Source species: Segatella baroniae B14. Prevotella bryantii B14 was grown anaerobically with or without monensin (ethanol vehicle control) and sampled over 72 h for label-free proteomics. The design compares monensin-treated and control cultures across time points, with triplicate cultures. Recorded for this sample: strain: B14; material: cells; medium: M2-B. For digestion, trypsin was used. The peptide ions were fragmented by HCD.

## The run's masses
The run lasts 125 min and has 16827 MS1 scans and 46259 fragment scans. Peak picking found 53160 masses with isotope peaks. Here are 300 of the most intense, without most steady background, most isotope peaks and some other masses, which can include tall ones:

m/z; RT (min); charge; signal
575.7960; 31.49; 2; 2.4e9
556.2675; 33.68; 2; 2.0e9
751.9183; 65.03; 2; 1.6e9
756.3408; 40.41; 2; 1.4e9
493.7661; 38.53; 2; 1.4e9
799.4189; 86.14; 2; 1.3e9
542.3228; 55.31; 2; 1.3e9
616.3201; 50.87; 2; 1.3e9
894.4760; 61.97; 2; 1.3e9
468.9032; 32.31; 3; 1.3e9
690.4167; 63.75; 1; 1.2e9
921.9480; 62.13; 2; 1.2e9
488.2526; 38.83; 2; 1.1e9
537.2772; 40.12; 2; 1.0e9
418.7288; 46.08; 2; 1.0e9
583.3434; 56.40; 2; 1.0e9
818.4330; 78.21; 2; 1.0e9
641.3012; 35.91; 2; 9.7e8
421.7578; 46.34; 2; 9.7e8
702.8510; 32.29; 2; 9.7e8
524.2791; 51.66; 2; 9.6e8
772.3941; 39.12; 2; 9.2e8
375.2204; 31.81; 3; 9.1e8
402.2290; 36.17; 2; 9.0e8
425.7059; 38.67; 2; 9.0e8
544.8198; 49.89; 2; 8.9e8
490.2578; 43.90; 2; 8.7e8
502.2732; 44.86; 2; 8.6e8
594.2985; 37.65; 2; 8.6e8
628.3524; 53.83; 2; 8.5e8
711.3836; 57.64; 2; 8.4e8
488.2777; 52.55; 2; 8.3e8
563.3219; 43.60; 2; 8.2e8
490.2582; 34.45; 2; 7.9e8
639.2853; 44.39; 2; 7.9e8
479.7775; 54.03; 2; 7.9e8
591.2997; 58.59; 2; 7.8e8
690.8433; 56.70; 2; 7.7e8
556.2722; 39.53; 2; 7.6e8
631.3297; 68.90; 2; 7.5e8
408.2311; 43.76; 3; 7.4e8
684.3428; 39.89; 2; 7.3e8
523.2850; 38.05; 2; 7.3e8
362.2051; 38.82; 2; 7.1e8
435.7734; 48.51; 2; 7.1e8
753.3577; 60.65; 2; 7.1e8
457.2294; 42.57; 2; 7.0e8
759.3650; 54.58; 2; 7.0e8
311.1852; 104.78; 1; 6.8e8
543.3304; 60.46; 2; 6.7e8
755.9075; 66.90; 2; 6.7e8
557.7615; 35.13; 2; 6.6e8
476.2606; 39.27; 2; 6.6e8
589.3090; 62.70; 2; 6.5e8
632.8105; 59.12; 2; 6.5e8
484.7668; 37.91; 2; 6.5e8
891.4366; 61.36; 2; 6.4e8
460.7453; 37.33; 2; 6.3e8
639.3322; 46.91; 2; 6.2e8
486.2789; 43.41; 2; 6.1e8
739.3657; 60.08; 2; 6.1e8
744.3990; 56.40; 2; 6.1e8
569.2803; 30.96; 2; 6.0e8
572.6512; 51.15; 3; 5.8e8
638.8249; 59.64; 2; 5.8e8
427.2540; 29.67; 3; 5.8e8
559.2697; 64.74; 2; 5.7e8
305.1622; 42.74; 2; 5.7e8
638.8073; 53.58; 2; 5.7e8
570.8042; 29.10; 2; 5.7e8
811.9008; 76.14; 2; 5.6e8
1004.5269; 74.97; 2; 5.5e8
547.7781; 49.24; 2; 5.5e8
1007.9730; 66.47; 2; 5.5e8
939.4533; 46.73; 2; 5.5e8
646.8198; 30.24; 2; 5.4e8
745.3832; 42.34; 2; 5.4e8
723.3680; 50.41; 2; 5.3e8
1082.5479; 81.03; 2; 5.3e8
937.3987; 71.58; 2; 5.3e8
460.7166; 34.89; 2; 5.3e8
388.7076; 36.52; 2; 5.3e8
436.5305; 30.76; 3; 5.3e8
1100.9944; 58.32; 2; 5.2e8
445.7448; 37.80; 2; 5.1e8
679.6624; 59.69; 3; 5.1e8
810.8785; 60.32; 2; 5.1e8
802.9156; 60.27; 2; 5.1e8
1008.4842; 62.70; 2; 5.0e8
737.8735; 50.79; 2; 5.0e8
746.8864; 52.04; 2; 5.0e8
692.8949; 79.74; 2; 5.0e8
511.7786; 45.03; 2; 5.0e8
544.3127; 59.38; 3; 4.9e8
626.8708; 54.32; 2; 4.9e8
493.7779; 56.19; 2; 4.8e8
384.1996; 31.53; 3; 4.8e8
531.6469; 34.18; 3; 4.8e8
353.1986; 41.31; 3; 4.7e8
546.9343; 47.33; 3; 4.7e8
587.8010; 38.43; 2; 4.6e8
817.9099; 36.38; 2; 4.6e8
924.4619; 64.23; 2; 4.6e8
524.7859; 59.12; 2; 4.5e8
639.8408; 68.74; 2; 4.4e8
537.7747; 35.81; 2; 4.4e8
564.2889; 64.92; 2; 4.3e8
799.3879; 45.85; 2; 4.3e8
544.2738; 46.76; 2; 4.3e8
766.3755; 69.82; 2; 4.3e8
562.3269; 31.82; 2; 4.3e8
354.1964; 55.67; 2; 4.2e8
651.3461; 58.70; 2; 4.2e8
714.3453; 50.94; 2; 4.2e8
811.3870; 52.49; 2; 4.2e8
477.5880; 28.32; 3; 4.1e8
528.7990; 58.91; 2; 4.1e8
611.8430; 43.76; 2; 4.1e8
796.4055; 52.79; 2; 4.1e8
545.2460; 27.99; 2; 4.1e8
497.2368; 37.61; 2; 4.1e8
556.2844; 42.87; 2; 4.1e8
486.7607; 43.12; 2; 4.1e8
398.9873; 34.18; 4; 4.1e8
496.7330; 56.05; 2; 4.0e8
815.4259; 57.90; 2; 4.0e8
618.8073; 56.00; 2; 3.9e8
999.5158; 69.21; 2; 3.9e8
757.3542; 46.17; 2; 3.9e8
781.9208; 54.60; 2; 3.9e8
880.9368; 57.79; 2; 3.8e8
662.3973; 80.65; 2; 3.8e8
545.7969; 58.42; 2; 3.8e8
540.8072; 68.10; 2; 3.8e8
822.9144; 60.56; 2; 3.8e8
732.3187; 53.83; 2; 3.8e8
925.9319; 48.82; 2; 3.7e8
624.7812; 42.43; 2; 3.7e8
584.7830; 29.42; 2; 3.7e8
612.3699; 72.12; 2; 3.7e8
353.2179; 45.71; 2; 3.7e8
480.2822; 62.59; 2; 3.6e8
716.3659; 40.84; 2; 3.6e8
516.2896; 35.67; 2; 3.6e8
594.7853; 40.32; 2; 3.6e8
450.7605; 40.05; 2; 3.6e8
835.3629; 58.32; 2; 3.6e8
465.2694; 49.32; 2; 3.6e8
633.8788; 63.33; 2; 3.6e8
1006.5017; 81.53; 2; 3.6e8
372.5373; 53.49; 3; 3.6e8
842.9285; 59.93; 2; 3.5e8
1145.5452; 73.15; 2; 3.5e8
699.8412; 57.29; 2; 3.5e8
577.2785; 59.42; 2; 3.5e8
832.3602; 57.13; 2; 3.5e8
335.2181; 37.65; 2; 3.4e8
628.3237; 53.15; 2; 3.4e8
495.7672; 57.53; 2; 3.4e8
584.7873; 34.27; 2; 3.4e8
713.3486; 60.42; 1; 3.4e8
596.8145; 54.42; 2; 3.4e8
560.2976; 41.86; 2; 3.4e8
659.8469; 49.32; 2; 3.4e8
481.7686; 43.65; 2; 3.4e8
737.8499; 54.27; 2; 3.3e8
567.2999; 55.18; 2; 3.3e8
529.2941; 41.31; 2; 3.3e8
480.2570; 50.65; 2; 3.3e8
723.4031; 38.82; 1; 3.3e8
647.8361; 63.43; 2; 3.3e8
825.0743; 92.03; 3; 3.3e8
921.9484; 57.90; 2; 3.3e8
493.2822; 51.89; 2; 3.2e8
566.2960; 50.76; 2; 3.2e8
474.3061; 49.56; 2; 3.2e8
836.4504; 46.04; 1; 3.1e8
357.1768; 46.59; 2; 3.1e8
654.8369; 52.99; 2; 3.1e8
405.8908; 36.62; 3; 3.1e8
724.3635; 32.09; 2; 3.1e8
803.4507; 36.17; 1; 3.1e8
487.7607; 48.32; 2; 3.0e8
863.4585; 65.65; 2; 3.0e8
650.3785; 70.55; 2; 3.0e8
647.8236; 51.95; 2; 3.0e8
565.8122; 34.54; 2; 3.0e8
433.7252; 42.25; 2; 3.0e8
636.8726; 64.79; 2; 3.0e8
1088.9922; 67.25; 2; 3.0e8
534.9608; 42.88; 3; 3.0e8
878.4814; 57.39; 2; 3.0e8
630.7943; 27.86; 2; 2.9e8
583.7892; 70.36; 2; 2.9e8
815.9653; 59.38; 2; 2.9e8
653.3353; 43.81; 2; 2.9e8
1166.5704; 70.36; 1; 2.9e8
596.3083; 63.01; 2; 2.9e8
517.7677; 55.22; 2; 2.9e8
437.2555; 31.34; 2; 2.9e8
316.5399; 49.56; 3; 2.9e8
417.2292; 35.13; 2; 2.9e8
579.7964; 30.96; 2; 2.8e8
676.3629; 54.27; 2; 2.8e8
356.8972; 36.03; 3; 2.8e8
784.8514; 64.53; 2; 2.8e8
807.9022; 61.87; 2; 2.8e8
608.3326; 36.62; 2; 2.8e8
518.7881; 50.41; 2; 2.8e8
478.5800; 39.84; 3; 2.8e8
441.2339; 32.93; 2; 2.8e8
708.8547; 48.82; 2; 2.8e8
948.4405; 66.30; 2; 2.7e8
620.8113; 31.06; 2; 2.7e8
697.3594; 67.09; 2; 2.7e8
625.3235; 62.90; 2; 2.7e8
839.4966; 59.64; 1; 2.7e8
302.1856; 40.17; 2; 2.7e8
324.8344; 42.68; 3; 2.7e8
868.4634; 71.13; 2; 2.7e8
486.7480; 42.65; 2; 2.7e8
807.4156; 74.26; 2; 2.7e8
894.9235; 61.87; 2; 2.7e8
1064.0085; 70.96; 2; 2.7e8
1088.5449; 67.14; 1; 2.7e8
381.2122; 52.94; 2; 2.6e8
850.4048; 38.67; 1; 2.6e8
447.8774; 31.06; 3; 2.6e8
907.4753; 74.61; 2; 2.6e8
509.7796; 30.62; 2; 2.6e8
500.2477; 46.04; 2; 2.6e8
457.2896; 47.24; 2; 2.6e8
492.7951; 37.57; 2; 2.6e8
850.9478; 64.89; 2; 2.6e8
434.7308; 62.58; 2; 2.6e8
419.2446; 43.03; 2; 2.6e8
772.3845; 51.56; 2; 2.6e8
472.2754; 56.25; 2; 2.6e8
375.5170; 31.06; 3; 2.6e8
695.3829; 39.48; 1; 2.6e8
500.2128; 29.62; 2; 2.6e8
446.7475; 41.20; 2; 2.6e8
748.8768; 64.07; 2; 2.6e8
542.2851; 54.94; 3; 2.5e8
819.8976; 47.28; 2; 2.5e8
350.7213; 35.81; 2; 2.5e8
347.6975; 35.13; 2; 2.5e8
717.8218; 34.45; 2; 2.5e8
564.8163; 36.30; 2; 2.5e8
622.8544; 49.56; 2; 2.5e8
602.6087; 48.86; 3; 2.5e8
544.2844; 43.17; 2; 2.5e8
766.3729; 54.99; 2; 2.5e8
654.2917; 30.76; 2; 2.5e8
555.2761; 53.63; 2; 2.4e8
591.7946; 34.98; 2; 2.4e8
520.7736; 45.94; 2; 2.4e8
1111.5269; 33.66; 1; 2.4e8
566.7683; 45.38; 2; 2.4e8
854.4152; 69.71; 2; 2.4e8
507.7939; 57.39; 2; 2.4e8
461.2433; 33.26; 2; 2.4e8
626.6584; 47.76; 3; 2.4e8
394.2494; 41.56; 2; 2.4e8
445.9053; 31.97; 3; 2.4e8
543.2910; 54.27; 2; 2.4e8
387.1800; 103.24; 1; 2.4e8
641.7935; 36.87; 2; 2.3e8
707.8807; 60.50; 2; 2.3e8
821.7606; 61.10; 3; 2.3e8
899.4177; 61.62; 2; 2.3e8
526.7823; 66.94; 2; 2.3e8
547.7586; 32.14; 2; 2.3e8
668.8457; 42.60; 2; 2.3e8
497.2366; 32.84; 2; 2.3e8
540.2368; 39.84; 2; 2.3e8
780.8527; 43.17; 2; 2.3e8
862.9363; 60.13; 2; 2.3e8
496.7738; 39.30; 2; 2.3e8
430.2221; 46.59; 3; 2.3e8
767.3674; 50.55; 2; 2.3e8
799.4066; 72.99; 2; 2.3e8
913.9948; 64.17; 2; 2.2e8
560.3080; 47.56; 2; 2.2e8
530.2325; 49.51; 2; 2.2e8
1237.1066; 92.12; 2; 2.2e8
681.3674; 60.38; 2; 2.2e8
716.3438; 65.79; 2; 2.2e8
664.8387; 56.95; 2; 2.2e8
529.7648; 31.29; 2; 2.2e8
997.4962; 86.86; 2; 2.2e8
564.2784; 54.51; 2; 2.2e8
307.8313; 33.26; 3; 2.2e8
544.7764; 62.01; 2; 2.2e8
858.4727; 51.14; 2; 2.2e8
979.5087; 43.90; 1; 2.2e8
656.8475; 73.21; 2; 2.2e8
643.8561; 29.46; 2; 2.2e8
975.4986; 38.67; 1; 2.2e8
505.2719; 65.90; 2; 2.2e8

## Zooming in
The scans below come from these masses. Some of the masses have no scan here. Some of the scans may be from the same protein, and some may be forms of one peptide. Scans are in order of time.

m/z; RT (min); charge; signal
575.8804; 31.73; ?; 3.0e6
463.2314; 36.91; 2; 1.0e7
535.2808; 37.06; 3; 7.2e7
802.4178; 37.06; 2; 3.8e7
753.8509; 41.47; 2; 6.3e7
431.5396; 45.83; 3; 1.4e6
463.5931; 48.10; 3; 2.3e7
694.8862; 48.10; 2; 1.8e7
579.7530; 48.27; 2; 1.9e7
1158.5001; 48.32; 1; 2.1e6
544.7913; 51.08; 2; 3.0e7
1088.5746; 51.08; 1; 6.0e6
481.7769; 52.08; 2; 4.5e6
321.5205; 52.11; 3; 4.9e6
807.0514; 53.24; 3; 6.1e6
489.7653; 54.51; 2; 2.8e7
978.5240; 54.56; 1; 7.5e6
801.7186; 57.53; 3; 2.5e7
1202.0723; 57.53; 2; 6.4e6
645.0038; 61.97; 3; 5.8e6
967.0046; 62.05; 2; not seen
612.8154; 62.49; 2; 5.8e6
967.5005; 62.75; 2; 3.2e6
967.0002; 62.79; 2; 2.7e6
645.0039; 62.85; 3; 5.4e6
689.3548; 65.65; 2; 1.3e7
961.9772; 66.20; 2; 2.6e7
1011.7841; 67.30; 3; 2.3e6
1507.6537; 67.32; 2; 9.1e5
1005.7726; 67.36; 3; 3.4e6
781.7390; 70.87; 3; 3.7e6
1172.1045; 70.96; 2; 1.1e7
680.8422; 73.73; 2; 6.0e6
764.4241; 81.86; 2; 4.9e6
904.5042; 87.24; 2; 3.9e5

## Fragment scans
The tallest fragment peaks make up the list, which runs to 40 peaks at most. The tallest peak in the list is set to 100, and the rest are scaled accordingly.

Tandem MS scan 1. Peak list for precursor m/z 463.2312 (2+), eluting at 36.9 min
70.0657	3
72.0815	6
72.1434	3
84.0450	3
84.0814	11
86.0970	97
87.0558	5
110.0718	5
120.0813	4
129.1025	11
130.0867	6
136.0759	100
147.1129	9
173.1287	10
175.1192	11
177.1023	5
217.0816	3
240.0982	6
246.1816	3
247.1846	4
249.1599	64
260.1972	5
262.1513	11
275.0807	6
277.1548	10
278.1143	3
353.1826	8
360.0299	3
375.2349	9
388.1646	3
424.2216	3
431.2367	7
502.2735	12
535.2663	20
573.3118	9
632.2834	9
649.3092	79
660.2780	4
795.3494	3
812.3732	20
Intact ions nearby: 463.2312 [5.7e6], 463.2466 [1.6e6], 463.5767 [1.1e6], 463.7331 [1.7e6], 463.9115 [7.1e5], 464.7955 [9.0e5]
Fragment ions: y1 (175.12), y2 (262.15), y3 (375.23), y4 (535.27), y5 (649.31), y6 (812.37), b2 (277.15), y5-NH3 (632.28), y6-NH3 (795.35), a2 (249.16), internal NC(cam) (275.08), internal YN (278.11), internal NC(cam)I (388.16), L/I immonium (86.10), N immonium (87.06), Y immonium (136.08)
Proposed peptides:
1. LYNC(cam)ISR, 0.99

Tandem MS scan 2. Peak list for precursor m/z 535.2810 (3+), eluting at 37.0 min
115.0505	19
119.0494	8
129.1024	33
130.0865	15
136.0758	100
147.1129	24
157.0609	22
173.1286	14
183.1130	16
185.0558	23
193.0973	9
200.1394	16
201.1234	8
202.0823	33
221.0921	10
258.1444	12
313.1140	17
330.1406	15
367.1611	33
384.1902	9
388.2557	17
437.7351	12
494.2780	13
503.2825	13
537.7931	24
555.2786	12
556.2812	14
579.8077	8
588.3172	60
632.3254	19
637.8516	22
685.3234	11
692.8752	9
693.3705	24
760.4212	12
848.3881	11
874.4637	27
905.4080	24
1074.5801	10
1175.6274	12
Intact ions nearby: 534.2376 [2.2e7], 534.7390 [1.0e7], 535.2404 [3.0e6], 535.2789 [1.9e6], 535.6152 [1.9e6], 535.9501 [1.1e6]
Fragment ions: y1 (147.11), y3 (388.26), y4 (503.28), y5 (632.33), y6 (760.42), y7 (874.46), y7^2 (437.74), y8^2 (494.28), y9 (1074.58), y9^2 (537.79), y10 (1175.63), y10^2 (588.32), y11^2 (637.85), b2 (202.08), b3 (330.14), y1-H2O (129.10), y1-NH3 (130.09), y2-NH3 (258.14), y10-NH3^2 (579.81), y12-H2O^2 (692.88), y12-NH3^2 (693.37), b2-NH3 (185.06), b3-NH3 (313.11), internal VT-CO (173.13), internal VT-H2O (183.11), internal VT (201.12)
Proposed peptides:
1. SNQVTSINKEDLQK, 0.99

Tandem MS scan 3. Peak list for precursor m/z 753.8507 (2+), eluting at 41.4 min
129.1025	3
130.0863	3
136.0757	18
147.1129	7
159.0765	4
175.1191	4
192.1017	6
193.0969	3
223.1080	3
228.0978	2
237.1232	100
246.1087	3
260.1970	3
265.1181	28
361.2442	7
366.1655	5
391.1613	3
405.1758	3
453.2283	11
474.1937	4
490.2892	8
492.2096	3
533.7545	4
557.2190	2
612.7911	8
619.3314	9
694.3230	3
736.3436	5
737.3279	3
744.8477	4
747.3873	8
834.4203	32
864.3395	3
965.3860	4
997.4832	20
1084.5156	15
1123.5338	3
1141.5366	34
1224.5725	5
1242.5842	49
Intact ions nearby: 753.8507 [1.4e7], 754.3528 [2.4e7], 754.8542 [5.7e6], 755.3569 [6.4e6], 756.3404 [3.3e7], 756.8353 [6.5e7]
Fragment ions: y1 (147.11), y2 (260.20), y3 (361.24), y4 (490.29), y5 (619.33), y6 (747.39), y7 (834.42), y8 (997.48), y9 (1084.52), y10 (1141.54), y11 (1242.58), b2 (265.12), b3 (366.17), y1-H2O (129.10), y1-NH3 (130.09), y9-H2O^2 (533.75), y10-H2O (1123.53), y11-H2O (1224.57), y11-H2O^2 (612.79), y12-H2O^2 (694.32), b4-H2O (405.18), b5-H2O (492.21), a2 (237.12), p-H2O^2 (744.85), internal TG (159.08), internal TGS-H2O (228.10), internal TGS (246.11), Y immonium (136.08)
Proposed peptides:
1. TYTGSYSQEETIK, 0.99

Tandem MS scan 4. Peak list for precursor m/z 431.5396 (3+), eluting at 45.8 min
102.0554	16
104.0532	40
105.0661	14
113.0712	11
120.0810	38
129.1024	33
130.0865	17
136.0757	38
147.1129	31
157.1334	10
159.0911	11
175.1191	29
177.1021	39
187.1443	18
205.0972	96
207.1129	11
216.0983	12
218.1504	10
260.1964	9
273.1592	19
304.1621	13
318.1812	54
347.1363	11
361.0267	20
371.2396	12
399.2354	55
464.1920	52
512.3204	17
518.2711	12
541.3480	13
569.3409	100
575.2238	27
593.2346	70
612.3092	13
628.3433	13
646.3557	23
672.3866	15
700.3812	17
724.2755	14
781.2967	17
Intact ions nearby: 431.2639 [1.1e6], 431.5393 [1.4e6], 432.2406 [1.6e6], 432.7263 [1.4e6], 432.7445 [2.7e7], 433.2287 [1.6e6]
Fragment ions: y1 (175.12), y2 (304.16), y3 (464.19), y4 (593.23), y5 (724.28), y6 (781.30), b3 (399.24), b4 (512.32), b5 (569.34), b6 (700.38), y4-H2O (575.22), a3 (371.24), a5 (541.35), a6 (672.39), E immonium (102.06), M immonium (104.05)
Proposed peptides:
1. RLELGMEC(cam)ER, 0.99

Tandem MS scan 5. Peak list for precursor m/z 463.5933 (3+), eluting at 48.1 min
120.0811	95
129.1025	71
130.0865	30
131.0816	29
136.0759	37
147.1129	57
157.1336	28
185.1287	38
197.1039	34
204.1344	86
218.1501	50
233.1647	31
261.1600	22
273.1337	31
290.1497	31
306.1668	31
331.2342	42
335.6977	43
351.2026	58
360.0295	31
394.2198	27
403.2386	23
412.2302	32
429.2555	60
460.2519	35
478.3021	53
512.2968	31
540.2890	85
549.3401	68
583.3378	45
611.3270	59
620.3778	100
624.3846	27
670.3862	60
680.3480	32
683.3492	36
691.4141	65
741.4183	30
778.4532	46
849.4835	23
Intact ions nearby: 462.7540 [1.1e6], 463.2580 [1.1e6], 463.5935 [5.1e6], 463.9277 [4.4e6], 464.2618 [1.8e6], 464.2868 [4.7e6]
Fragment ions: y1 (147.11), y2 (218.15), y3 (331.23), y4 (478.30), y5 (549.34), y6 (620.38), y7 (691.41), y8 (778.45), y9 (849.48), b4 (412.23), b5 (540.29), b6 (611.33), b6^2 (306.17), y1-H2O (129.10), y1-NH3 (130.09), b2-NH3 (197.10), b4-H2O (394.22), b7-H2O (680.35), a5 (512.30), internal LA-CO (157.13), internal LA (185.13), internal FL-CO (233.16), internal FL (261.16), internal AAF (290.15), F immonium (120.08)
Proposed peptides:
1. GRPTQASAAAFLAK, 0.99

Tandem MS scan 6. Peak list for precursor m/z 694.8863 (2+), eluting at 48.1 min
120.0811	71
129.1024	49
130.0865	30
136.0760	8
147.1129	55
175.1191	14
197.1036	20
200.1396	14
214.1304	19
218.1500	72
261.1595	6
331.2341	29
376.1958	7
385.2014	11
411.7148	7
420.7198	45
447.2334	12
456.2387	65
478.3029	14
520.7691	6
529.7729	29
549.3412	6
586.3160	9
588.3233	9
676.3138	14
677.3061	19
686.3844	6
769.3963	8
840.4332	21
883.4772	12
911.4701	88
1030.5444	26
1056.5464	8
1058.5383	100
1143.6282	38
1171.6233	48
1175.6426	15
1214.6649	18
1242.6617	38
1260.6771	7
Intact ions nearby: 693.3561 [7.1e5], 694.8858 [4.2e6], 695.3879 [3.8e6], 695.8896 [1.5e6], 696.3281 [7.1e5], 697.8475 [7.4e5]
The same neutral mass as scan 5, at another charge and at about the same time. The peaks in common include scan 5's y1, y2, y3, y4 and y5.
Fragment ions: y1 (147.11), y2 (218.15), y3 (331.23), y4 (478.30), y5 (549.34), y12 (1175.64), y12^2 (588.32), b2 (214.13), b8 (769.40), b8^2 (385.20), b9 (840.43), b9^2 (420.72), b10 (911.47), b10^2 (456.24), b11 (1058.54), b11^2 (529.77), b12 (1171.62), b12^2 (586.32), b13 (1242.66), y1-H2O (129.10), y1-NH3 (130.09), y2-H2O (200.14), b2-NH3 (197.10), b8-H2O^2 (376.20), b9-H2O^2 (411.71), b10-H2O^2 (447.23), b11-H2O^2 (520.77), a10 (883.48), a11 (1030.54), a12 (1143.63), a13 (1214.66), internal FL (261.16), F immonium (120.08)
Proposed peptides:
1. GRPTQASAAAFLAK, 0.99

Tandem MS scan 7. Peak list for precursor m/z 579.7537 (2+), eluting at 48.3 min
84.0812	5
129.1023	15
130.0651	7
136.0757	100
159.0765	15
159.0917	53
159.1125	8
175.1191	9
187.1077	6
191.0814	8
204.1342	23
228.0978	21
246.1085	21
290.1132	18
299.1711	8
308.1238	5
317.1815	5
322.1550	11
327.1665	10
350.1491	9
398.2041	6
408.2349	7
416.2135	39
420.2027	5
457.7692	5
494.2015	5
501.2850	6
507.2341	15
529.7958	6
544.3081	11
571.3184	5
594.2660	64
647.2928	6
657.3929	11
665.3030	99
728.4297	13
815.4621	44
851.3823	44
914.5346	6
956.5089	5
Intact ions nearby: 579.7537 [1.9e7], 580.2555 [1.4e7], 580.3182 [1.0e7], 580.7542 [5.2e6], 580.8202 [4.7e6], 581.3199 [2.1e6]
Fragment ions: y1 (175.12), y3 (420.20), y4 (507.23), y5 (594.27), y6 (665.30), y7 (851.38), b3 (308.12), b4 (494.20), y6-H2O (647.29), b3-H2O (290.11), internal AS (159.08), internal ASS-H2O (228.10), internal ASS (246.11), internal YW-CO (322.16), internal YW (350.15), Y immonium (136.08), W immonium (159.09)
Proposed peptides:
1. GSYWASSMNR, 0.99

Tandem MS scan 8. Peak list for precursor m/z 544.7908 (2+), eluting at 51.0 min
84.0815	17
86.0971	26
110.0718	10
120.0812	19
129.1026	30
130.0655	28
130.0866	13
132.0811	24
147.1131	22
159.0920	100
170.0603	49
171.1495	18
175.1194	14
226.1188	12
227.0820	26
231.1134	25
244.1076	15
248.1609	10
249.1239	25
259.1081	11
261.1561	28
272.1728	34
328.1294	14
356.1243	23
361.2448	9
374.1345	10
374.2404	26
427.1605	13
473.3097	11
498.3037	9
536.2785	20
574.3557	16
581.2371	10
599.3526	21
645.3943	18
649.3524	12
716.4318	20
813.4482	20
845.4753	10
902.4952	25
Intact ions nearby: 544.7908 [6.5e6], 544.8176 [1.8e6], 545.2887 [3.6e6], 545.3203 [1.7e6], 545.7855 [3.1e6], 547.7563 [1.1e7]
Fragment ions: y1 (147.11), y2 (261.16), y3 (374.24), y4 (473.31), y5 (574.36), y6 (645.39), y7 (716.43), y8 (845.48), y9 (902.50), b2 (244.11), y1-H2O (129.10), y1-NH3 (130.09), p-NH3^2 (536.28), K-NH3 immonium (84.08), L/I immonium (86.10), W immonium (159.09)
Proposed peptides:
1. WGEAATVLNK, 0.99

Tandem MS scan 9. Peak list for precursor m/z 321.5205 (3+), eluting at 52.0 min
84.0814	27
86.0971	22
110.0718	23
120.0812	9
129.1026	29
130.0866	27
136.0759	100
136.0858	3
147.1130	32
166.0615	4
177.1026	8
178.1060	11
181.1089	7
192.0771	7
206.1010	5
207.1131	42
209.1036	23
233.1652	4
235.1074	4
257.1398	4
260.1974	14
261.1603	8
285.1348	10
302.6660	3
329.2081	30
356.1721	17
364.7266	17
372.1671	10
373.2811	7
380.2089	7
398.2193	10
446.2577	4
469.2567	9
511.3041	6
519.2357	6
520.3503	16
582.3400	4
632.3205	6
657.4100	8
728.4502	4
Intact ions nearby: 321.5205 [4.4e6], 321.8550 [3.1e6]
Fragment ions: y1 (147.11), y2 (260.20), y3 (373.28), y4 (520.35), y5 (657.41), y5^2 (329.21), y6 (728.45), y6^2 (364.73), y7^2 (446.26), b2 (235.11), y1-H2O (129.10), y1-NH3 (130.09), a2 (207.11), internal AH-CO (181.11), internal AH (209.10), internal FL-CO (233.17), internal HF-CO (257.14), internal FL (261.16), internal HF (285.13), internal AHF (356.17), internal YAH (372.17), internal HFL (398.22), internal AHFL (469.26), internal HFLL (511.30), internal YAHF (519.24), K-NH3 immonium (84.08), L/I immonium (86.10), H immonium (110.07), F immonium (120.08), Y immonium (136.08)
Proposed peptides:
1. AYAHFLLK, 0.99

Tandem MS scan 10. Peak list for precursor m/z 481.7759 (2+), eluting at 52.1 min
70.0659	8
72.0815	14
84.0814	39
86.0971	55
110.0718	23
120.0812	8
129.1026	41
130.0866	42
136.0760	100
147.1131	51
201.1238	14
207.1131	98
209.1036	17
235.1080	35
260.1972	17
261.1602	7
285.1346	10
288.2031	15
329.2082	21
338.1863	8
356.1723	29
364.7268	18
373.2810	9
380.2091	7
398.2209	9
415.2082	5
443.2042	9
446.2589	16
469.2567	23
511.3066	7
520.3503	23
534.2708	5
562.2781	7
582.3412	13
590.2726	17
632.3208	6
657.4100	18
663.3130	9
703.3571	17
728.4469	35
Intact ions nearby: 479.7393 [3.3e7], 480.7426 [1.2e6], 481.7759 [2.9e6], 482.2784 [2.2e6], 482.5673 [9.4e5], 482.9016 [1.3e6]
Same neutral mass as scan 9, in a different charge state and at about the same time. Recurring here: that scan's y2, y3, y4, y5, y5^2, y6, y6^2 and y7^2.
Fragment ions: y1 (147.11), y2 (260.20), y3 (373.28), y4 (520.35), y5 (657.41), y5^2 (329.21), y6 (728.45), y6^2 (364.73), y7^2 (446.26), b2 (235.11), b4 (443.20), b5 (590.27), b6 (703.36), y1-H2O (129.10), y1-NH3 (130.09), a2 (207.11), a4 (415.21), a5 (562.28), internal AH (209.10), internal FL (261.16), internal HF (285.13), internal AHF (356.17), internal HFL (398.22), internal AHFL (469.26), internal HFLL (511.31), K-NH3 immonium (84.08), L/I immonium (86.10), H immonium (110.07), F immonium (120.08), Y immonium (136.08)
Proposed peptides:
1. AYAHFLLK, 0.99

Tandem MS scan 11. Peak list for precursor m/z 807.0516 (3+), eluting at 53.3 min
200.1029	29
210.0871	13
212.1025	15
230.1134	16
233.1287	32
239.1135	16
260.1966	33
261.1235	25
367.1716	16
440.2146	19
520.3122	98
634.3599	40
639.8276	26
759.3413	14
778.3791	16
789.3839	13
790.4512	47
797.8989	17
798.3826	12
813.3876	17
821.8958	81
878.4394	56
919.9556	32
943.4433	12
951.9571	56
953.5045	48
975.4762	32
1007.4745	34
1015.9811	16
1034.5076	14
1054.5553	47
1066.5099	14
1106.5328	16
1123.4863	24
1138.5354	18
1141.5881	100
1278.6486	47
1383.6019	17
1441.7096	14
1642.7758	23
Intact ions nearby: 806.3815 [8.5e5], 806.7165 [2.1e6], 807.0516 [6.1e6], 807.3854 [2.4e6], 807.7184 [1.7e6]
Fragment ions: y2 (260.20), y4 (520.31), y5 (634.36), y7 (790.45), y8 (953.50), y9 (1054.56), y10 (1141.59), y11 (1278.65), y11^2 (639.83), y12 (1441.71), y13^2 (778.38), y14 (1642.78), y14^2 (821.90), y15^2 (878.44), y16^2 (951.96), y17^2 (1015.98), y18^2 (1066.51), y20^2 (1138.54), b3 (200.10), y14-NH3^2 (813.39), y16-CH4SO^2 (919.96), y16-NH3^2 (943.44), y17-NH3^2 (1007.47), y18-CH4SO^2 (1034.51), y20-CH4SO^2 (1106.53), internal NP (212.10), internal TQ (230.11), internal PY-CO (233.13), internal PY (261.12)
Proposed peptides:
1. AAGSTQM(ox)ISNYHSTYGVNPYIK isolated at M+1, 0.99

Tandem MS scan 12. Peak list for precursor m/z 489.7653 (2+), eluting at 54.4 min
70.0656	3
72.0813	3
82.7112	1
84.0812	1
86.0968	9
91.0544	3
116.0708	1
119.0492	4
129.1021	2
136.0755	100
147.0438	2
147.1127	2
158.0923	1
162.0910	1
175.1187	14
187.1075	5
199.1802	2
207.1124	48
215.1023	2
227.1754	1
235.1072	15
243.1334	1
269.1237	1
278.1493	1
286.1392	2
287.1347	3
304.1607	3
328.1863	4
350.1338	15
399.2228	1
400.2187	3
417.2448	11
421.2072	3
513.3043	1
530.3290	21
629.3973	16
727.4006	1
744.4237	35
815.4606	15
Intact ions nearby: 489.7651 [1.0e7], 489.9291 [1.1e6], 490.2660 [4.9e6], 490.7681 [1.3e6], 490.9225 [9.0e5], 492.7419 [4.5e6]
Fragment ions: y1 (175.12), y2 (304.16), y3 (417.24), y4 (530.33), y5 (629.40), y6 (744.42), y7 (815.46), b2 (235.11), b3 (350.13), y1-NH3 (158.09), y2-NH3 (287.13), y3-NH3 (400.22), y4-NH3 (513.30), y6-NH3 (727.40), a2 (207.11), internal DV-CO (187.11), internal LL-CO (199.18), internal DV (215.10), internal LL (227.18), internal LE (243.13), internal ADV (286.14), internal DVL (328.19), internal ADVL (399.22), V immonium (72.08), L/I immonium (86.10), Y immonium (136.08)
Proposed peptides:
1. YADVLLER, 0.99

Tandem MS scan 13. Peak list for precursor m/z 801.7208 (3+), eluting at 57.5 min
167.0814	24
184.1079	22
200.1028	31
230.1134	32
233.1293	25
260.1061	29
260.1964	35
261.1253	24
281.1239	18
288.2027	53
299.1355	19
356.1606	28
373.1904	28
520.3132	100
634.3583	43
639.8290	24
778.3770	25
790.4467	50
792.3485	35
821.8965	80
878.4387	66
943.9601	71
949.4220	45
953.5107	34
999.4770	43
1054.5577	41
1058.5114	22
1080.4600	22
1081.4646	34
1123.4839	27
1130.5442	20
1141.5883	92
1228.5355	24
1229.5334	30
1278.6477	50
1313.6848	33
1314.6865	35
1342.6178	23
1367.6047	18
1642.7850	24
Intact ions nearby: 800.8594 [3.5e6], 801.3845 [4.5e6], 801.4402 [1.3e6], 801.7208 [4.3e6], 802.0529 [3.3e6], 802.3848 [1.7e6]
Fragment ions: y2 (260.20), y4 (520.31), y5 (634.36), y7 (790.45), y8 (953.51), y9 (1054.56), y10 (1141.59), y11 (1278.65), y11^2 (639.83), y13^2 (778.38), y14 (1642.79), y14^2 (821.90), y15^2 (878.44), y16^2 (943.96), y18^2 (1058.51), y20^2 (1130.54), b3 (200.10), y17-NH3^2 (999.48), internal TQ (230.11), internal PY-CO (233.13), internal QM (260.11), internal PY (261.13), internal QMI (373.19)
Proposed peptides:
1. AAGSTQMISNYHSTYGVNPYIK isolated at M+1, 0.99

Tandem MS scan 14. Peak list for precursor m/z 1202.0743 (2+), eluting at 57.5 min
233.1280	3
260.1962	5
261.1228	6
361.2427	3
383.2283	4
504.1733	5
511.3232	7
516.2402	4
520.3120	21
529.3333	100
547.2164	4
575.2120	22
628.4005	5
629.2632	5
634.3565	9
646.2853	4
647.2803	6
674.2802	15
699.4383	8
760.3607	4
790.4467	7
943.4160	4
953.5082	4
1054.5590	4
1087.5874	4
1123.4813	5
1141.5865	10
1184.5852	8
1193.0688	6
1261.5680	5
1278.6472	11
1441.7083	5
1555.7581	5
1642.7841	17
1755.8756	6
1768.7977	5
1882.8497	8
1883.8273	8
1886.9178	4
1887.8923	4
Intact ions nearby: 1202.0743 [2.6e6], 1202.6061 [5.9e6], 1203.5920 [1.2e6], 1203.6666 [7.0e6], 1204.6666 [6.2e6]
Fragment ions: y2 (260.20), y4 (520.31), y5 (634.36), y7 (790.45), y8 (953.51), y9 (1054.56), y10 (1141.59), y11 (1278.65), y12 (1441.71), y13 (1555.76), y14 (1642.78), y15 (1755.88), y16 (1886.92), b6 (516.24), b7 (647.28), b8 (760.36), b12 (1261.57), b17 (1768.80), b18 (1882.85), p-NH3^2 (1193.07), internal PY-CO (233.13), internal PY (261.12)
Proposed peptides:
1. AAGSTQMISNYHSTYGVNPYIK isolated at M+1, 0.99

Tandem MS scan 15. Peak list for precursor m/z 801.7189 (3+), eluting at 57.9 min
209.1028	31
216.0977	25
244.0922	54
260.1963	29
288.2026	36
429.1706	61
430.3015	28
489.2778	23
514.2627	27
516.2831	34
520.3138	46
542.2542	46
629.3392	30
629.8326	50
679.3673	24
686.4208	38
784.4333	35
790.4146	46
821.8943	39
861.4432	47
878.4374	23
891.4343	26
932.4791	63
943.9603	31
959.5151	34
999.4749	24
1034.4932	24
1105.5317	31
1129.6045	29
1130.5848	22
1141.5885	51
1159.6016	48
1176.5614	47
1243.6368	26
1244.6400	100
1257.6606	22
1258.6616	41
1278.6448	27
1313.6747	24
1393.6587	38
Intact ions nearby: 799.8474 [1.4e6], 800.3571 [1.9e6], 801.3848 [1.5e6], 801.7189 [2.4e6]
Fragment ions: y2 (260.20), y4 (520.31), y10 (1141.59), y11 (1278.64), y14^2 (821.89), y15^2 (878.44), y16^2 (943.96), y17-NH3^2 (999.47)
Proposed peptides:
1. AAGSTQMISNYHSTYGVNPYIK isolated at M+1, 0.90

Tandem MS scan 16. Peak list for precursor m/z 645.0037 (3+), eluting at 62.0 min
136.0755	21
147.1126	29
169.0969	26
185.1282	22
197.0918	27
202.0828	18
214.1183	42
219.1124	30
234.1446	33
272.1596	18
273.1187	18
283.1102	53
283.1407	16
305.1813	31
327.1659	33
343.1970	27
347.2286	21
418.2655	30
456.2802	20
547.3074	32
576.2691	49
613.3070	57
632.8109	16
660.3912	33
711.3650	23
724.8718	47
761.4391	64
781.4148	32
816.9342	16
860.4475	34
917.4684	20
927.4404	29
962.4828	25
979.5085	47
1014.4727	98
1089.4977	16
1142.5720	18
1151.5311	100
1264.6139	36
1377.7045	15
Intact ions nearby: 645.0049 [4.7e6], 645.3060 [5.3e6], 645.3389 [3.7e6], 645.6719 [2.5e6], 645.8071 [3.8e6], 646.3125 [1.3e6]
Fragment ions: y1 (147.11), y3 (347.23), y6 (711.37), y8 (927.44), y9 (1014.47), y10 (1151.53), y10^2 (576.27), y11 (1264.61), y11^2 (632.81), y12 (1377.70), y13^2 (724.87), y14^2 (781.41), y15^2 (816.93), y16^2 (860.45), y17^2 (917.47), b2 (214.12), b2-NH3 (197.09), b3-H2O (283.14), internal AI (185.13), internal NS (202.08), internal SAI (272.16), internal NSA (273.12), internal SAIA (343.20), Y immonium (136.08)
Proposed peptides:
1. VNSAIALLHSTDNSYSLK, 0.99

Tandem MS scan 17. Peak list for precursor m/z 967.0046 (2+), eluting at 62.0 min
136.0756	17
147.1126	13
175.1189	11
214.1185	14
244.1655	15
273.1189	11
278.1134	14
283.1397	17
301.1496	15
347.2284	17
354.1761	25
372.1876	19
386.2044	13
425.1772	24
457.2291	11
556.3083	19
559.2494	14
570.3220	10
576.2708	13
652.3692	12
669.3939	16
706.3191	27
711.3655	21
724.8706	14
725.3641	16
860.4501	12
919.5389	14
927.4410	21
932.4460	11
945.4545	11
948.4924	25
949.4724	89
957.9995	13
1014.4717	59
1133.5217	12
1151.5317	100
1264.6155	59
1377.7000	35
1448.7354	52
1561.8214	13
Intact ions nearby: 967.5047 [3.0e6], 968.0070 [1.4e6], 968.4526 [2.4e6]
Same neutral mass as scan 16, in a different charge state and at about the same time. The peaks in common include scan 16's y8, y9, y10, y10^2, y11, y12, y13^2 and y16^2.
Fragment ions: y1 (147.11), y3 (347.23), y6 (711.37), y8 (927.44), y9 (1014.47), y10 (1151.53), y10^2 (576.27), y11 (1264.62), y12 (1377.70), y13 (1448.74), y13^2 (724.87), y14 (1561.82), y16^2 (860.45), b2 (214.12), b3 (301.15), b4 (372.19), b6 (556.31), b7 (669.39), b9 (919.54), y10-H2O (1133.52), b3-H2O (283.14), b4-H2O (354.18), b7-NH3 (652.37), p-H2O^2 (958.00), internal NSA (273.12), internal NSAI (386.20), Y immonium (136.08)
Proposed peptides:
1. VNSAIALLHSTDNSYSLK, 0.99

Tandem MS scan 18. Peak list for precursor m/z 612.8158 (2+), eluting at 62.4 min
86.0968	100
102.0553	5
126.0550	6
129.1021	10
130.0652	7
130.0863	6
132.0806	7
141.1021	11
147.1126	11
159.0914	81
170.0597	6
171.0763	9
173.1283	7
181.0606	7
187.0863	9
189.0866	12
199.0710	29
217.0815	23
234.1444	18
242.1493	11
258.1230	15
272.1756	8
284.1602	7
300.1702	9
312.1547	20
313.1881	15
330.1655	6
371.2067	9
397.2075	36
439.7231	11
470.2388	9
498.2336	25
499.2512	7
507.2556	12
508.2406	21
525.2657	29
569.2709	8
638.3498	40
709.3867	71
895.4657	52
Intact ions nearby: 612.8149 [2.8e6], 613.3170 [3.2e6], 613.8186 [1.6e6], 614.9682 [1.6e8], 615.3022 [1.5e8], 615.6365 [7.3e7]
Fragment ions: y1 (147.11), y2 (234.14), y3 (397.21), y4 (525.27), y5 (638.35), y6 (709.39), y7 (895.47), b2 (217.08), b3 (330.17), y1-H2O (129.10), y1-NH3 (130.09), y4-H2O (507.26), y4-NH3 (508.24), y7-NH3^2 (439.72), b2-H2O (199.07), b3-H2O (312.15), b4-H2O (498.23), b5-H2O (569.27), a1 (102.06), a2 (189.09), internal IQ (242.15), internal WA (258.12), internal IW-CO (272.18), internal IW (300.17), internal AIQ (313.19), internal IWA (371.21), L/I immonium (86.10), W immonium (159.09)
Proposed peptides:
1. ESIWAIQYSK, 0.99

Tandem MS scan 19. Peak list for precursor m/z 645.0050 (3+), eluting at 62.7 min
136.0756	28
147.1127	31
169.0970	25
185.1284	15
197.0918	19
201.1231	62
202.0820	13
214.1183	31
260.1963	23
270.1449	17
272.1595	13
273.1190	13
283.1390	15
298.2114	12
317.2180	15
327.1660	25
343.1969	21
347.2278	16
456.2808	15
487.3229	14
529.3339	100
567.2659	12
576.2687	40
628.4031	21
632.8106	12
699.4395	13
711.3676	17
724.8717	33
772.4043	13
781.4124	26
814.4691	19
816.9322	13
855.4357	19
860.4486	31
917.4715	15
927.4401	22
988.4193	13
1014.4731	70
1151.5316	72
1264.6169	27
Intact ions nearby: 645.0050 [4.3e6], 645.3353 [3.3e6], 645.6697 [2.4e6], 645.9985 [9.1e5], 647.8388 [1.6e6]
Same neutral mass as scan 17, in a different charge state. The peaks in common include scan 17's y6, y8, y9, y10, y10^2, y11, y13^2 and y16^2.
Fragment ions: y1 (147.11), y2 (260.20), y3 (347.23), y6 (711.37), y8 (927.44), y9 (1014.47), y10 (1151.53), y10^2 (576.27), y11 (1264.62), y11^2 (632.81), y13^2 (724.87), y14^2 (781.41), y15^2 (816.93), y16^2 (860.45), y17^2 (917.47), b2 (214.12), y10-H2O^2 (567.27), y14-H2O^2 (772.40), b2-NH3 (197.09), b3-H2O (283.14), internal AI (185.13), internal SL (201.12), internal NS (202.08), internal SAI (272.16), internal NSA (273.12), internal IAL (298.21), internal SAIA (343.20), Y immonium (136.08)
Proposed peptides:
1. VNSAIALLHSTDNSYSLK, 0.99

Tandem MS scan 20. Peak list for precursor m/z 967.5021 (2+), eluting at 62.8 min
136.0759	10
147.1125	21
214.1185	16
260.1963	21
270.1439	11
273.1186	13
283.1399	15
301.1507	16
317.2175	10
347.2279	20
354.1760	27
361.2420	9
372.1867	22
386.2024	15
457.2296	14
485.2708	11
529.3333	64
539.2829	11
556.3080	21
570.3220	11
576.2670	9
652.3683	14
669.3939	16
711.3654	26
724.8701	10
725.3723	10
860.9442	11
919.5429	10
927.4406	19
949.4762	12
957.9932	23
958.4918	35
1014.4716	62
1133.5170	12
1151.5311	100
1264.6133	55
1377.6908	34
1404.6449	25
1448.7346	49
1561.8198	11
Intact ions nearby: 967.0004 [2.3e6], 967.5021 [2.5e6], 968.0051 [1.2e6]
Fragment ions: y1 (147.11), y2 (260.20), y3 (347.23), y6 (711.37), y8 (927.44), y9 (1014.47), y10 (1151.53), y10^2 (576.27), y11 (1264.61), y12 (1377.69), y13 (1448.73), y13^2 (724.87), y14 (1561.82), b2 (214.12), b3 (301.15), b4 (372.19), b5 (485.27), b6 (556.31), b7 (669.39), y10-H2O (1133.52), b3-H2O (283.14), b4-H2O (354.18), b6-NH3 (539.28), b7-NH3 (652.37), p-H2O^2 (957.99), p-NH3^2 (958.49), internal NSA (273.12), internal NSAI (386.20), Y immonium (136.08), y13^2 M+1 (725.37)
Proposed peptides:
1. VNSAIALLHSTDNSYSLK isolated at M+1, 0.99

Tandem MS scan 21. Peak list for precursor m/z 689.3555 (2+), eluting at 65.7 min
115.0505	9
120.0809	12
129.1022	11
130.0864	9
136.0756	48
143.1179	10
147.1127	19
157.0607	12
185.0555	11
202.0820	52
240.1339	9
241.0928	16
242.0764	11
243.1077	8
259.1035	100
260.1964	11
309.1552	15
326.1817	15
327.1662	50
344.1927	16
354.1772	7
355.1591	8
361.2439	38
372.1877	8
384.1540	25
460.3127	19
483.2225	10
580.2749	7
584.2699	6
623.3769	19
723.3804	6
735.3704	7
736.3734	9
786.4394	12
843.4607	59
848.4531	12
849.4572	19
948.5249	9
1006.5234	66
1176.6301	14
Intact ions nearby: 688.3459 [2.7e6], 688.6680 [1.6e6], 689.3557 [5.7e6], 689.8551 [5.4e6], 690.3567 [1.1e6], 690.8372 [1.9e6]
Fragment ions: y1 (147.11), y2 (260.20), y3 (361.24), y4 (460.31), y5 (623.38), y6 (786.44), y7 (843.46), y8 (1006.52), y10 (1176.63), b2 (202.08), b3 (259.10), b4 (372.19), y1-H2O (129.10), y1-NH3 (130.09), b2-NH3 (185.06), b3-H2O (241.09), b3-NH3 (242.08), b4-H2O (354.18), b4-NH3 (355.16), a4 (344.19), internal YGY (384.15), internal GYYV (483.22), Y immonium (136.08)
Proposed peptides:
1. SNGLYGYYVTLK, 0.99

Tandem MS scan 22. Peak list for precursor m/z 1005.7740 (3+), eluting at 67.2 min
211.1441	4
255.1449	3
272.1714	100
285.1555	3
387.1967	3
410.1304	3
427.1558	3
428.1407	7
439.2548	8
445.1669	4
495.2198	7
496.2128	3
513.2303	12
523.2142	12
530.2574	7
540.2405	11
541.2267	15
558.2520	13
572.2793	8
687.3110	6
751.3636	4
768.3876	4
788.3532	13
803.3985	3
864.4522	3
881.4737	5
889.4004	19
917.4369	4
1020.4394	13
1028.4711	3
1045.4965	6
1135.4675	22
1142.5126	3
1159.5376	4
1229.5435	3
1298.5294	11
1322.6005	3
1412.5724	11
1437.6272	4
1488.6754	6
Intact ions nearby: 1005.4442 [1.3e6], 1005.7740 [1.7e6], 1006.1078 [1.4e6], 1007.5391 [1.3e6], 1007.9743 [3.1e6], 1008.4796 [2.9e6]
Fragment ions: y2 (272.17), y3 (387.20), y5 (572.28), y6 (687.31), y7 (788.35), y8 (889.40), y9 (1020.44), y10 (1135.47), y11 (1298.53), y12 (1412.57), b5 (445.17), b6 (558.25), b8 (768.39), b9 (881.47), y2-NH3 (255.14), b5-H2O (427.16), b5-NH3 (428.14), b6-H2O (540.24), b6-NH3 (541.23), b8-NH3 (751.36), b9-NH3 (864.45), a6 (530.26), internal LP (211.14), internal NGL (285.16), internal PLID (439.25)
Proposed peptides:
1. TGDNGLPLIDSYNNQNYDMTTDNADPR isolated at M+1, 0.90

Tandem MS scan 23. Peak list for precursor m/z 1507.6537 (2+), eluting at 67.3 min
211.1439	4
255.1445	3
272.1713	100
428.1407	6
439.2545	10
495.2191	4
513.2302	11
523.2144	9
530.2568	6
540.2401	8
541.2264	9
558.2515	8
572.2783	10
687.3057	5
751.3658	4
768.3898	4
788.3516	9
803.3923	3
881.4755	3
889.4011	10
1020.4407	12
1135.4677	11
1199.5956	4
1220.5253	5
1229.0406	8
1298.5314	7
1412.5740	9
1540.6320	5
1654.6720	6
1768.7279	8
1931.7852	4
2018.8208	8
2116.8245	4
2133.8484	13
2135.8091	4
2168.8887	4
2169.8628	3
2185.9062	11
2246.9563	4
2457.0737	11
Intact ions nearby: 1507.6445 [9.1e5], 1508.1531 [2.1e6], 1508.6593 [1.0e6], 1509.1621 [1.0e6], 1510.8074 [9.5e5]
Fragment ions: y2 (272.17), y5 (572.28), y6 (687.31), y7 (788.35), y8 (889.40), y9 (1020.44), y10 (1135.47), y11 (1298.53), y12 (1412.57), y13 (1540.63), y14 (1654.67), y15 (1768.73), y16 (1931.79), y17 (2018.82), y18 (2133.85), y21 (2457.07), y21^2 (1229.04), b6 (558.25), b8 (768.39), b9 (881.48), y2-NH3 (255.14), y18-NH3 (2116.82), y21-NH3^2 (1220.53), b5-NH3 (428.14), b6-H2O (540.24), b6-NH3 (541.23), b8-NH3 (751.37), a6 (530.26), internal LP (211.14), internal PLID (439.25)
Proposed peptides:
1. TGDNGLPLIDSYNNQNYDMTTDNADPR, 0.99

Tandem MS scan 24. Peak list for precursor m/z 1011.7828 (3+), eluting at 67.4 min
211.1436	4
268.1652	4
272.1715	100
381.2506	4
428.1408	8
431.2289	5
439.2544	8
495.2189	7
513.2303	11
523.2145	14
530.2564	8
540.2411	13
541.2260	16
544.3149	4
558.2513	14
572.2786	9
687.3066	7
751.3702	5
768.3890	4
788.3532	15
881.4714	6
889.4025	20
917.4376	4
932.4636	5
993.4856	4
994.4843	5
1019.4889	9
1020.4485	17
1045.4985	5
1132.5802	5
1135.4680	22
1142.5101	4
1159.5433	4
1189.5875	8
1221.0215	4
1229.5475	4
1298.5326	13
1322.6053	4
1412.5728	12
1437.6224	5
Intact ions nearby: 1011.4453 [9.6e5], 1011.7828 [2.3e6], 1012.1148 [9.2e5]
Fragment ions: y2 (272.17), y5 (572.28), y6 (687.31), y7 (788.35), y8 (889.40), y9 (1020.45), y10 (1135.47), y11 (1298.53), y12 (1412.57), b6 (558.25), b5-NH3 (428.14), b6-H2O (540.24), b6-NH3 (541.23), b10-H2O (994.48), a6 (530.26)
Proposed peptides:
1. TGDNGLP(ox)LIDSYNNQNYDMTTDNADPR isolated at M+3, 0.90

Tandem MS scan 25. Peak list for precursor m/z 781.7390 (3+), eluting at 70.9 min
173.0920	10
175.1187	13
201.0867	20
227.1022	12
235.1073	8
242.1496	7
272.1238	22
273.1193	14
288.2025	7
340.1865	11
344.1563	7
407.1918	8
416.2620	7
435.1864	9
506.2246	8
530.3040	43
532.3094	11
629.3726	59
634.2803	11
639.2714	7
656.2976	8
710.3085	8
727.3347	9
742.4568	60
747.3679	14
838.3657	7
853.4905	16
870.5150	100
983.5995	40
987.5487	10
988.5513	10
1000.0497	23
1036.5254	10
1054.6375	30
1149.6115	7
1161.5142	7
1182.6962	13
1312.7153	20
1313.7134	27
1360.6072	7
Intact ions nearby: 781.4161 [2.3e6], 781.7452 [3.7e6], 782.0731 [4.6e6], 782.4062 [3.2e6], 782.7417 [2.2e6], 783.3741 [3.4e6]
Fragment ions: y1 (175.12), y2 (288.20), y3 (416.26), y4 (530.30), y5 (629.37), y6 (742.46), y7 (870.52), y8 (983.60), y9 (1054.64), y10 (1182.70), b2 (201.09), b3 (272.12), b4 (435.19), b5 (506.22), b6 (634.28), b7 (747.37), b11 (1161.51), b13 (1360.61), y7-NH3 (853.49), a2 (173.09), a4 (407.19), internal AY (235.11), internal QL (242.15)
Proposed peptides:
1. AEAYAQLGNNEQAIQLVNQIR, 0.99
Looks chimeric with: ASNAPELFAKPDIDGGLIGGASLK (3+), giving b3 (273.12), b4 (344.16), y6 (532.31), y11 (987.55), y14 (1312.72)

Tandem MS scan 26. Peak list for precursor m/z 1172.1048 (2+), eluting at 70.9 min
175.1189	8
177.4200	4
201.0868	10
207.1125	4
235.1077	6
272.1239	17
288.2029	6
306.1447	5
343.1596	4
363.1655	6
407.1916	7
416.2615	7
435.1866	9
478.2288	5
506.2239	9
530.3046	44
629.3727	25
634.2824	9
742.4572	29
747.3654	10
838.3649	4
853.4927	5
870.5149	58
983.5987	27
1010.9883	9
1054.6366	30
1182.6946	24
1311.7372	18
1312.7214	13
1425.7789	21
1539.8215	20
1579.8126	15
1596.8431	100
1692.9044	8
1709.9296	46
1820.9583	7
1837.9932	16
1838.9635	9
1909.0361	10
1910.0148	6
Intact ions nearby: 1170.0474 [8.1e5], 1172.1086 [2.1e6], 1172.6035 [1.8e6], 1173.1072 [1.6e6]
The same neutral mass as scan 25, in a different charge state and at about the same time. Shared peaks include scan 25's y3, y4, y5, y6, y7, y8, y9 and y10.
Fragment ions: y1 (175.12), y2 (288.20), y3 (416.26), y4 (530.30), y5 (629.37), y6 (742.46), y7 (870.51), y8 (983.60), y9 (1054.64), y10 (1182.69), y11 (1311.74), y12 (1425.78), y13 (1539.82), y14 (1596.84), y15 (1709.93), y16 (1837.99), y17 (1909.04), b2 (201.09), b3 (272.12), b4 (435.19), b5 (506.22), b6 (634.28), b7 (747.37), y7-NH3 (853.49), y14-NH3 (1579.81), y15-NH3 (1692.90), y16-NH3 (1820.96), a4 (407.19), a5 (478.23), internal AY-CO (207.11), internal AY (235.11), internal AYA (306.14), internal YAQ (363.17)
Proposed peptides:
1. AEAYAQLGNNEQAIQLVNQIR, 0.99

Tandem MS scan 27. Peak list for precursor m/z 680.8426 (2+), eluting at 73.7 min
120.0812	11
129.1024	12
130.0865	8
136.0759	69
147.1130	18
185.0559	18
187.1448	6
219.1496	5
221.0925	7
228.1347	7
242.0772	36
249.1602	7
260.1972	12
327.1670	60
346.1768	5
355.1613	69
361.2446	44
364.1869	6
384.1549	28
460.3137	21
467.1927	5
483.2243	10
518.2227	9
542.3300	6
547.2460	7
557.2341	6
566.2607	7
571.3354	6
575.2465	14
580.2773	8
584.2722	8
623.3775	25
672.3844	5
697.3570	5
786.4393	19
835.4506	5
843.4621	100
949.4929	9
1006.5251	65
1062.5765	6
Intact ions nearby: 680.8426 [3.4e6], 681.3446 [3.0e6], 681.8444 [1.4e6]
Against scan 21, this peptide measures about 17.03 Da lighter. Recurring here: scan 21's y1, y2, y3, y4, y5, y6, y7 and y8. Shifted by that mass: scan 21's b2 to 185.06, b3 to 242.08, b4 to 355.16.
Fragment ions: y1 (147.11), y2 (260.20), y3 (361.24), y4 (460.31), y5 (623.38), y6 (786.44), y7 (843.46), y8 (1006.53), b2 (185.06), b3 (242.08), b4 (355.16), b5 (518.22), b6 (575.25), y1-H2O (129.10), y1-NH3 (130.09), b6-H2O (557.23), a4 (327.17), internal YG (221.09), internal YVT-H2O (346.18), internal YVT (364.19), internal YGY (384.15), internal GYYV (483.22), Y immonium (136.08)
Proposed peptides:
1. SN(-nh3)GLYGYYVTLK, 0.75

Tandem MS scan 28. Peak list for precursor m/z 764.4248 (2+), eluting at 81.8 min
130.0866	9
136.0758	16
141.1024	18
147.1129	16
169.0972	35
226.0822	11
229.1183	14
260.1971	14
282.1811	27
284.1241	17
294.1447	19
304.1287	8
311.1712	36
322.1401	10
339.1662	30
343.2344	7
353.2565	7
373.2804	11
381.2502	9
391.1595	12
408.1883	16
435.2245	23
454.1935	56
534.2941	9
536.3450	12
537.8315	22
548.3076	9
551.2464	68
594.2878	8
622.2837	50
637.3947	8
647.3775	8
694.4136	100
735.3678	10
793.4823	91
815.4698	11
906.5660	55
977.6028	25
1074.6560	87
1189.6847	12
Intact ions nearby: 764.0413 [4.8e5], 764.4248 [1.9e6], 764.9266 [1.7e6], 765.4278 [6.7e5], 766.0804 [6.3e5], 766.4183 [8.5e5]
Fragment ions: y1 (147.11), y2 (260.20), y3 (373.28), y4 (536.35), y5 (637.39), y6 (694.41), y7 (793.48), y8 (906.57), y9 (977.60), y10 (1074.66), y10^2 (537.83), y11 (1189.68), b2 (226.08), b3 (339.17), b4 (454.19), b5 (551.25), b6 (622.28), b7 (735.37), y1-NH3 (130.09), b3-NH3 (322.14), a3 (311.17), a6 (594.29), internal PA-CO (141.10), internal PA (169.10), internal ID (229.12), internal PAL (282.18), internal DPA (284.12), internal PALV (381.25), internal GTYL (435.22), Y immonium (136.08)
Proposed peptides:
1. (pyro)-QNIDPALVGTYLIK, 0.99

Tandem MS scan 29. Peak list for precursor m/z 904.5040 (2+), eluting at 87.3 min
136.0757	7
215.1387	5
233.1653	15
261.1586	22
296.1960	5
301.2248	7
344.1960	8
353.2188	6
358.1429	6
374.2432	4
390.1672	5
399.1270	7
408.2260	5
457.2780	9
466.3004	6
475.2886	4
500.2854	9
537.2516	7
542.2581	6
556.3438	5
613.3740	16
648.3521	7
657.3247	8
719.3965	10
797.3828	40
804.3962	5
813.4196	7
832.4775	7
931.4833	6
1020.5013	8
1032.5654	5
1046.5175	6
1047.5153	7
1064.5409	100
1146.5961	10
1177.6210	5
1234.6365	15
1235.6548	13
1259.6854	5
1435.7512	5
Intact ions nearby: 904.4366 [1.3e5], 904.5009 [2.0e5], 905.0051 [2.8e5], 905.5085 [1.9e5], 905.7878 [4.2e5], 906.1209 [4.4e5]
Fragment ions: y3 (408.23), y6 (797.38), y9 (1064.54), y10 (1177.62), y11 (1234.64), b2 (261.16), b3 (374.24), b4 (475.29), y9-H2O (1046.52), y9-NH3 (1047.52), b4-H2O (457.28), b5-H2O (556.34), b6-H2O (613.37), a2 (233.17), internal LT (215.14), internal PYE (390.17), internal PGLPYE (657.32), Y immonium (136.08)
Proposed peptides:
1. LFLTVGIPGLPYEFNK, 0.99

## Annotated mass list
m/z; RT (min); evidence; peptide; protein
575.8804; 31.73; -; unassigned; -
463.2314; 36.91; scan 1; LYNC(cam)ISR; SusD/RagB family protein (D8DUK8)
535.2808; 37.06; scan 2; SNQVTSINKEDLQK; SusD/RagB family protein (D8DUK8)
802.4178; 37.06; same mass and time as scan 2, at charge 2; SNQVTSINKEDLQK; SusD/RagB family protein (D8DUK8)
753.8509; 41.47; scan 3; TYTGSYSQEETIK; SusD/RagB family protein (D8DUK8)
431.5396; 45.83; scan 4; RLELGMEC(cam)ER; SusD/RagB family protein (D8DUK8)
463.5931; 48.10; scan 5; GRPTQASAAAFLAK; SusD/RagB family protein (D8DUK8)
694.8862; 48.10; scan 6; GRPTQASAAAFLAK; SusD/RagB family protein (D8DUK8)
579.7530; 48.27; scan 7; GSYWASSMNR; SusD/RagB family protein (D8DUK8)
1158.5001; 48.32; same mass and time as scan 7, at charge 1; GSYWASSMNR; SusD/RagB family protein (D8DUK8)
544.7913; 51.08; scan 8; WGEAATVLNK; SusD/RagB family protein (D8DUK8)
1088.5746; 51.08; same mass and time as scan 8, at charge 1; WGEAATVLNK; SusD/RagB family protein (D8DUK8)
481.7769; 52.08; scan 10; AYAHFLLK; SusD/RagB family protein (D8DUK8)
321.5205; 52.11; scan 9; AYAHFLLK; SusD/RagB family protein (D8DUK8)
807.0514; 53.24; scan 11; AAGSTQM(ox)ISNYHSTYGVNPYIK isolated at M+1; SusD/RagB family protein (D8DUK8)
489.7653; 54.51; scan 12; YADVLLER; SusD/RagB family protein (D8DUK8)
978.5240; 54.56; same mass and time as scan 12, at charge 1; YADVLLER; SusD/RagB family protein (D8DUK8)
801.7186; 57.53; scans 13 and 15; AAGSTQMISNYHSTYGVNPYIK isolated at M+1; SusD/RagB family protein (D8DUK8)
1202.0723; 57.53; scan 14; AAGSTQMISNYHSTYGVNPYIK isolated at M+1; SusD/RagB family protein (D8DUK8)
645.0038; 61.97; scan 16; VNSAIALLHSTDNSYSLK; SusD/RagB family protein (D8DUK8)
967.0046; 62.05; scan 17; VNSAIALLHSTDNSYSLK; SusD/RagB family protein (D8DUK8)
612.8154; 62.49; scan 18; ESIWAIQYSK; SusD/RagB family protein (D8DUK8)
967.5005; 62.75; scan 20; VNSAIALLHSTDNSYSLK isolated at M+1; SusD/RagB family protein (D8DUK8)
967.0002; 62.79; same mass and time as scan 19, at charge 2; VNSAIALLHSTDNSYSLK; SusD/RagB family protein (D8DUK8)
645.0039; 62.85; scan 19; VNSAIALLHSTDNSYSLK; SusD/RagB family protein (D8DUK8)
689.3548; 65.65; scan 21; SNGLYGYYVTLK; SusD/RagB family protein (D8DUK8)
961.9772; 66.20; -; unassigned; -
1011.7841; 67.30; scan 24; TGDNGLP(ox)LIDSYNNQNYDMTTDNADPR isolated at M+3; SusD/RagB family protein (D8DUK8)
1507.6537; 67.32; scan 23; TGDNGLPLIDSYNNQNYDMTTDNADPR; SusD/RagB family protein (D8DUK8)
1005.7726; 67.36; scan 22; TGDNGLPLIDSYNNQNYDMTTDNADPR isolated at M+1; SusD/RagB family protein (D8DUK8)
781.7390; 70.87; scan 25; AEAYAQLGNNEQAIQLVNQIR; SusD/RagB family protein (D8DUK8)
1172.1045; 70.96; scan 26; AEAYAQLGNNEQAIQLVNQIR; SusD/RagB family protein (D8DUK8)
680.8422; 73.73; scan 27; SN(-nh3)GLYGYYVTLK (uncertain); SusD/RagB family protein (D8DUK8), if the peptide is right
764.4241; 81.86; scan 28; (pyro)-QNIDPALVGTYLIK; SusD/RagB family protein (D8DUK8)
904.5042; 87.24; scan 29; LFLTVGIPGLPYEFNK; SusD/RagB family protein (D8DUK8)

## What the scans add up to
- Scans 1, 2, 3, 4, 5, 6, 7, 8, 9, 10, 11, 12, 13, 14, 15, 16, 17, 18, 19, 20, 21, 22, 23, 24, 25, 26, 28 and 29: 17 peptides of SusD/RagB family protein (PBR_2401, D8DUK8, Segatella baroniae). These scans cover residues 114-138, 150-157, 212-225, 239-252, 286-295, 338-380, 393-428, 433-461, 464-498, 505-514 and 521-530 of its 576 residues. Scan 27 may belong here too.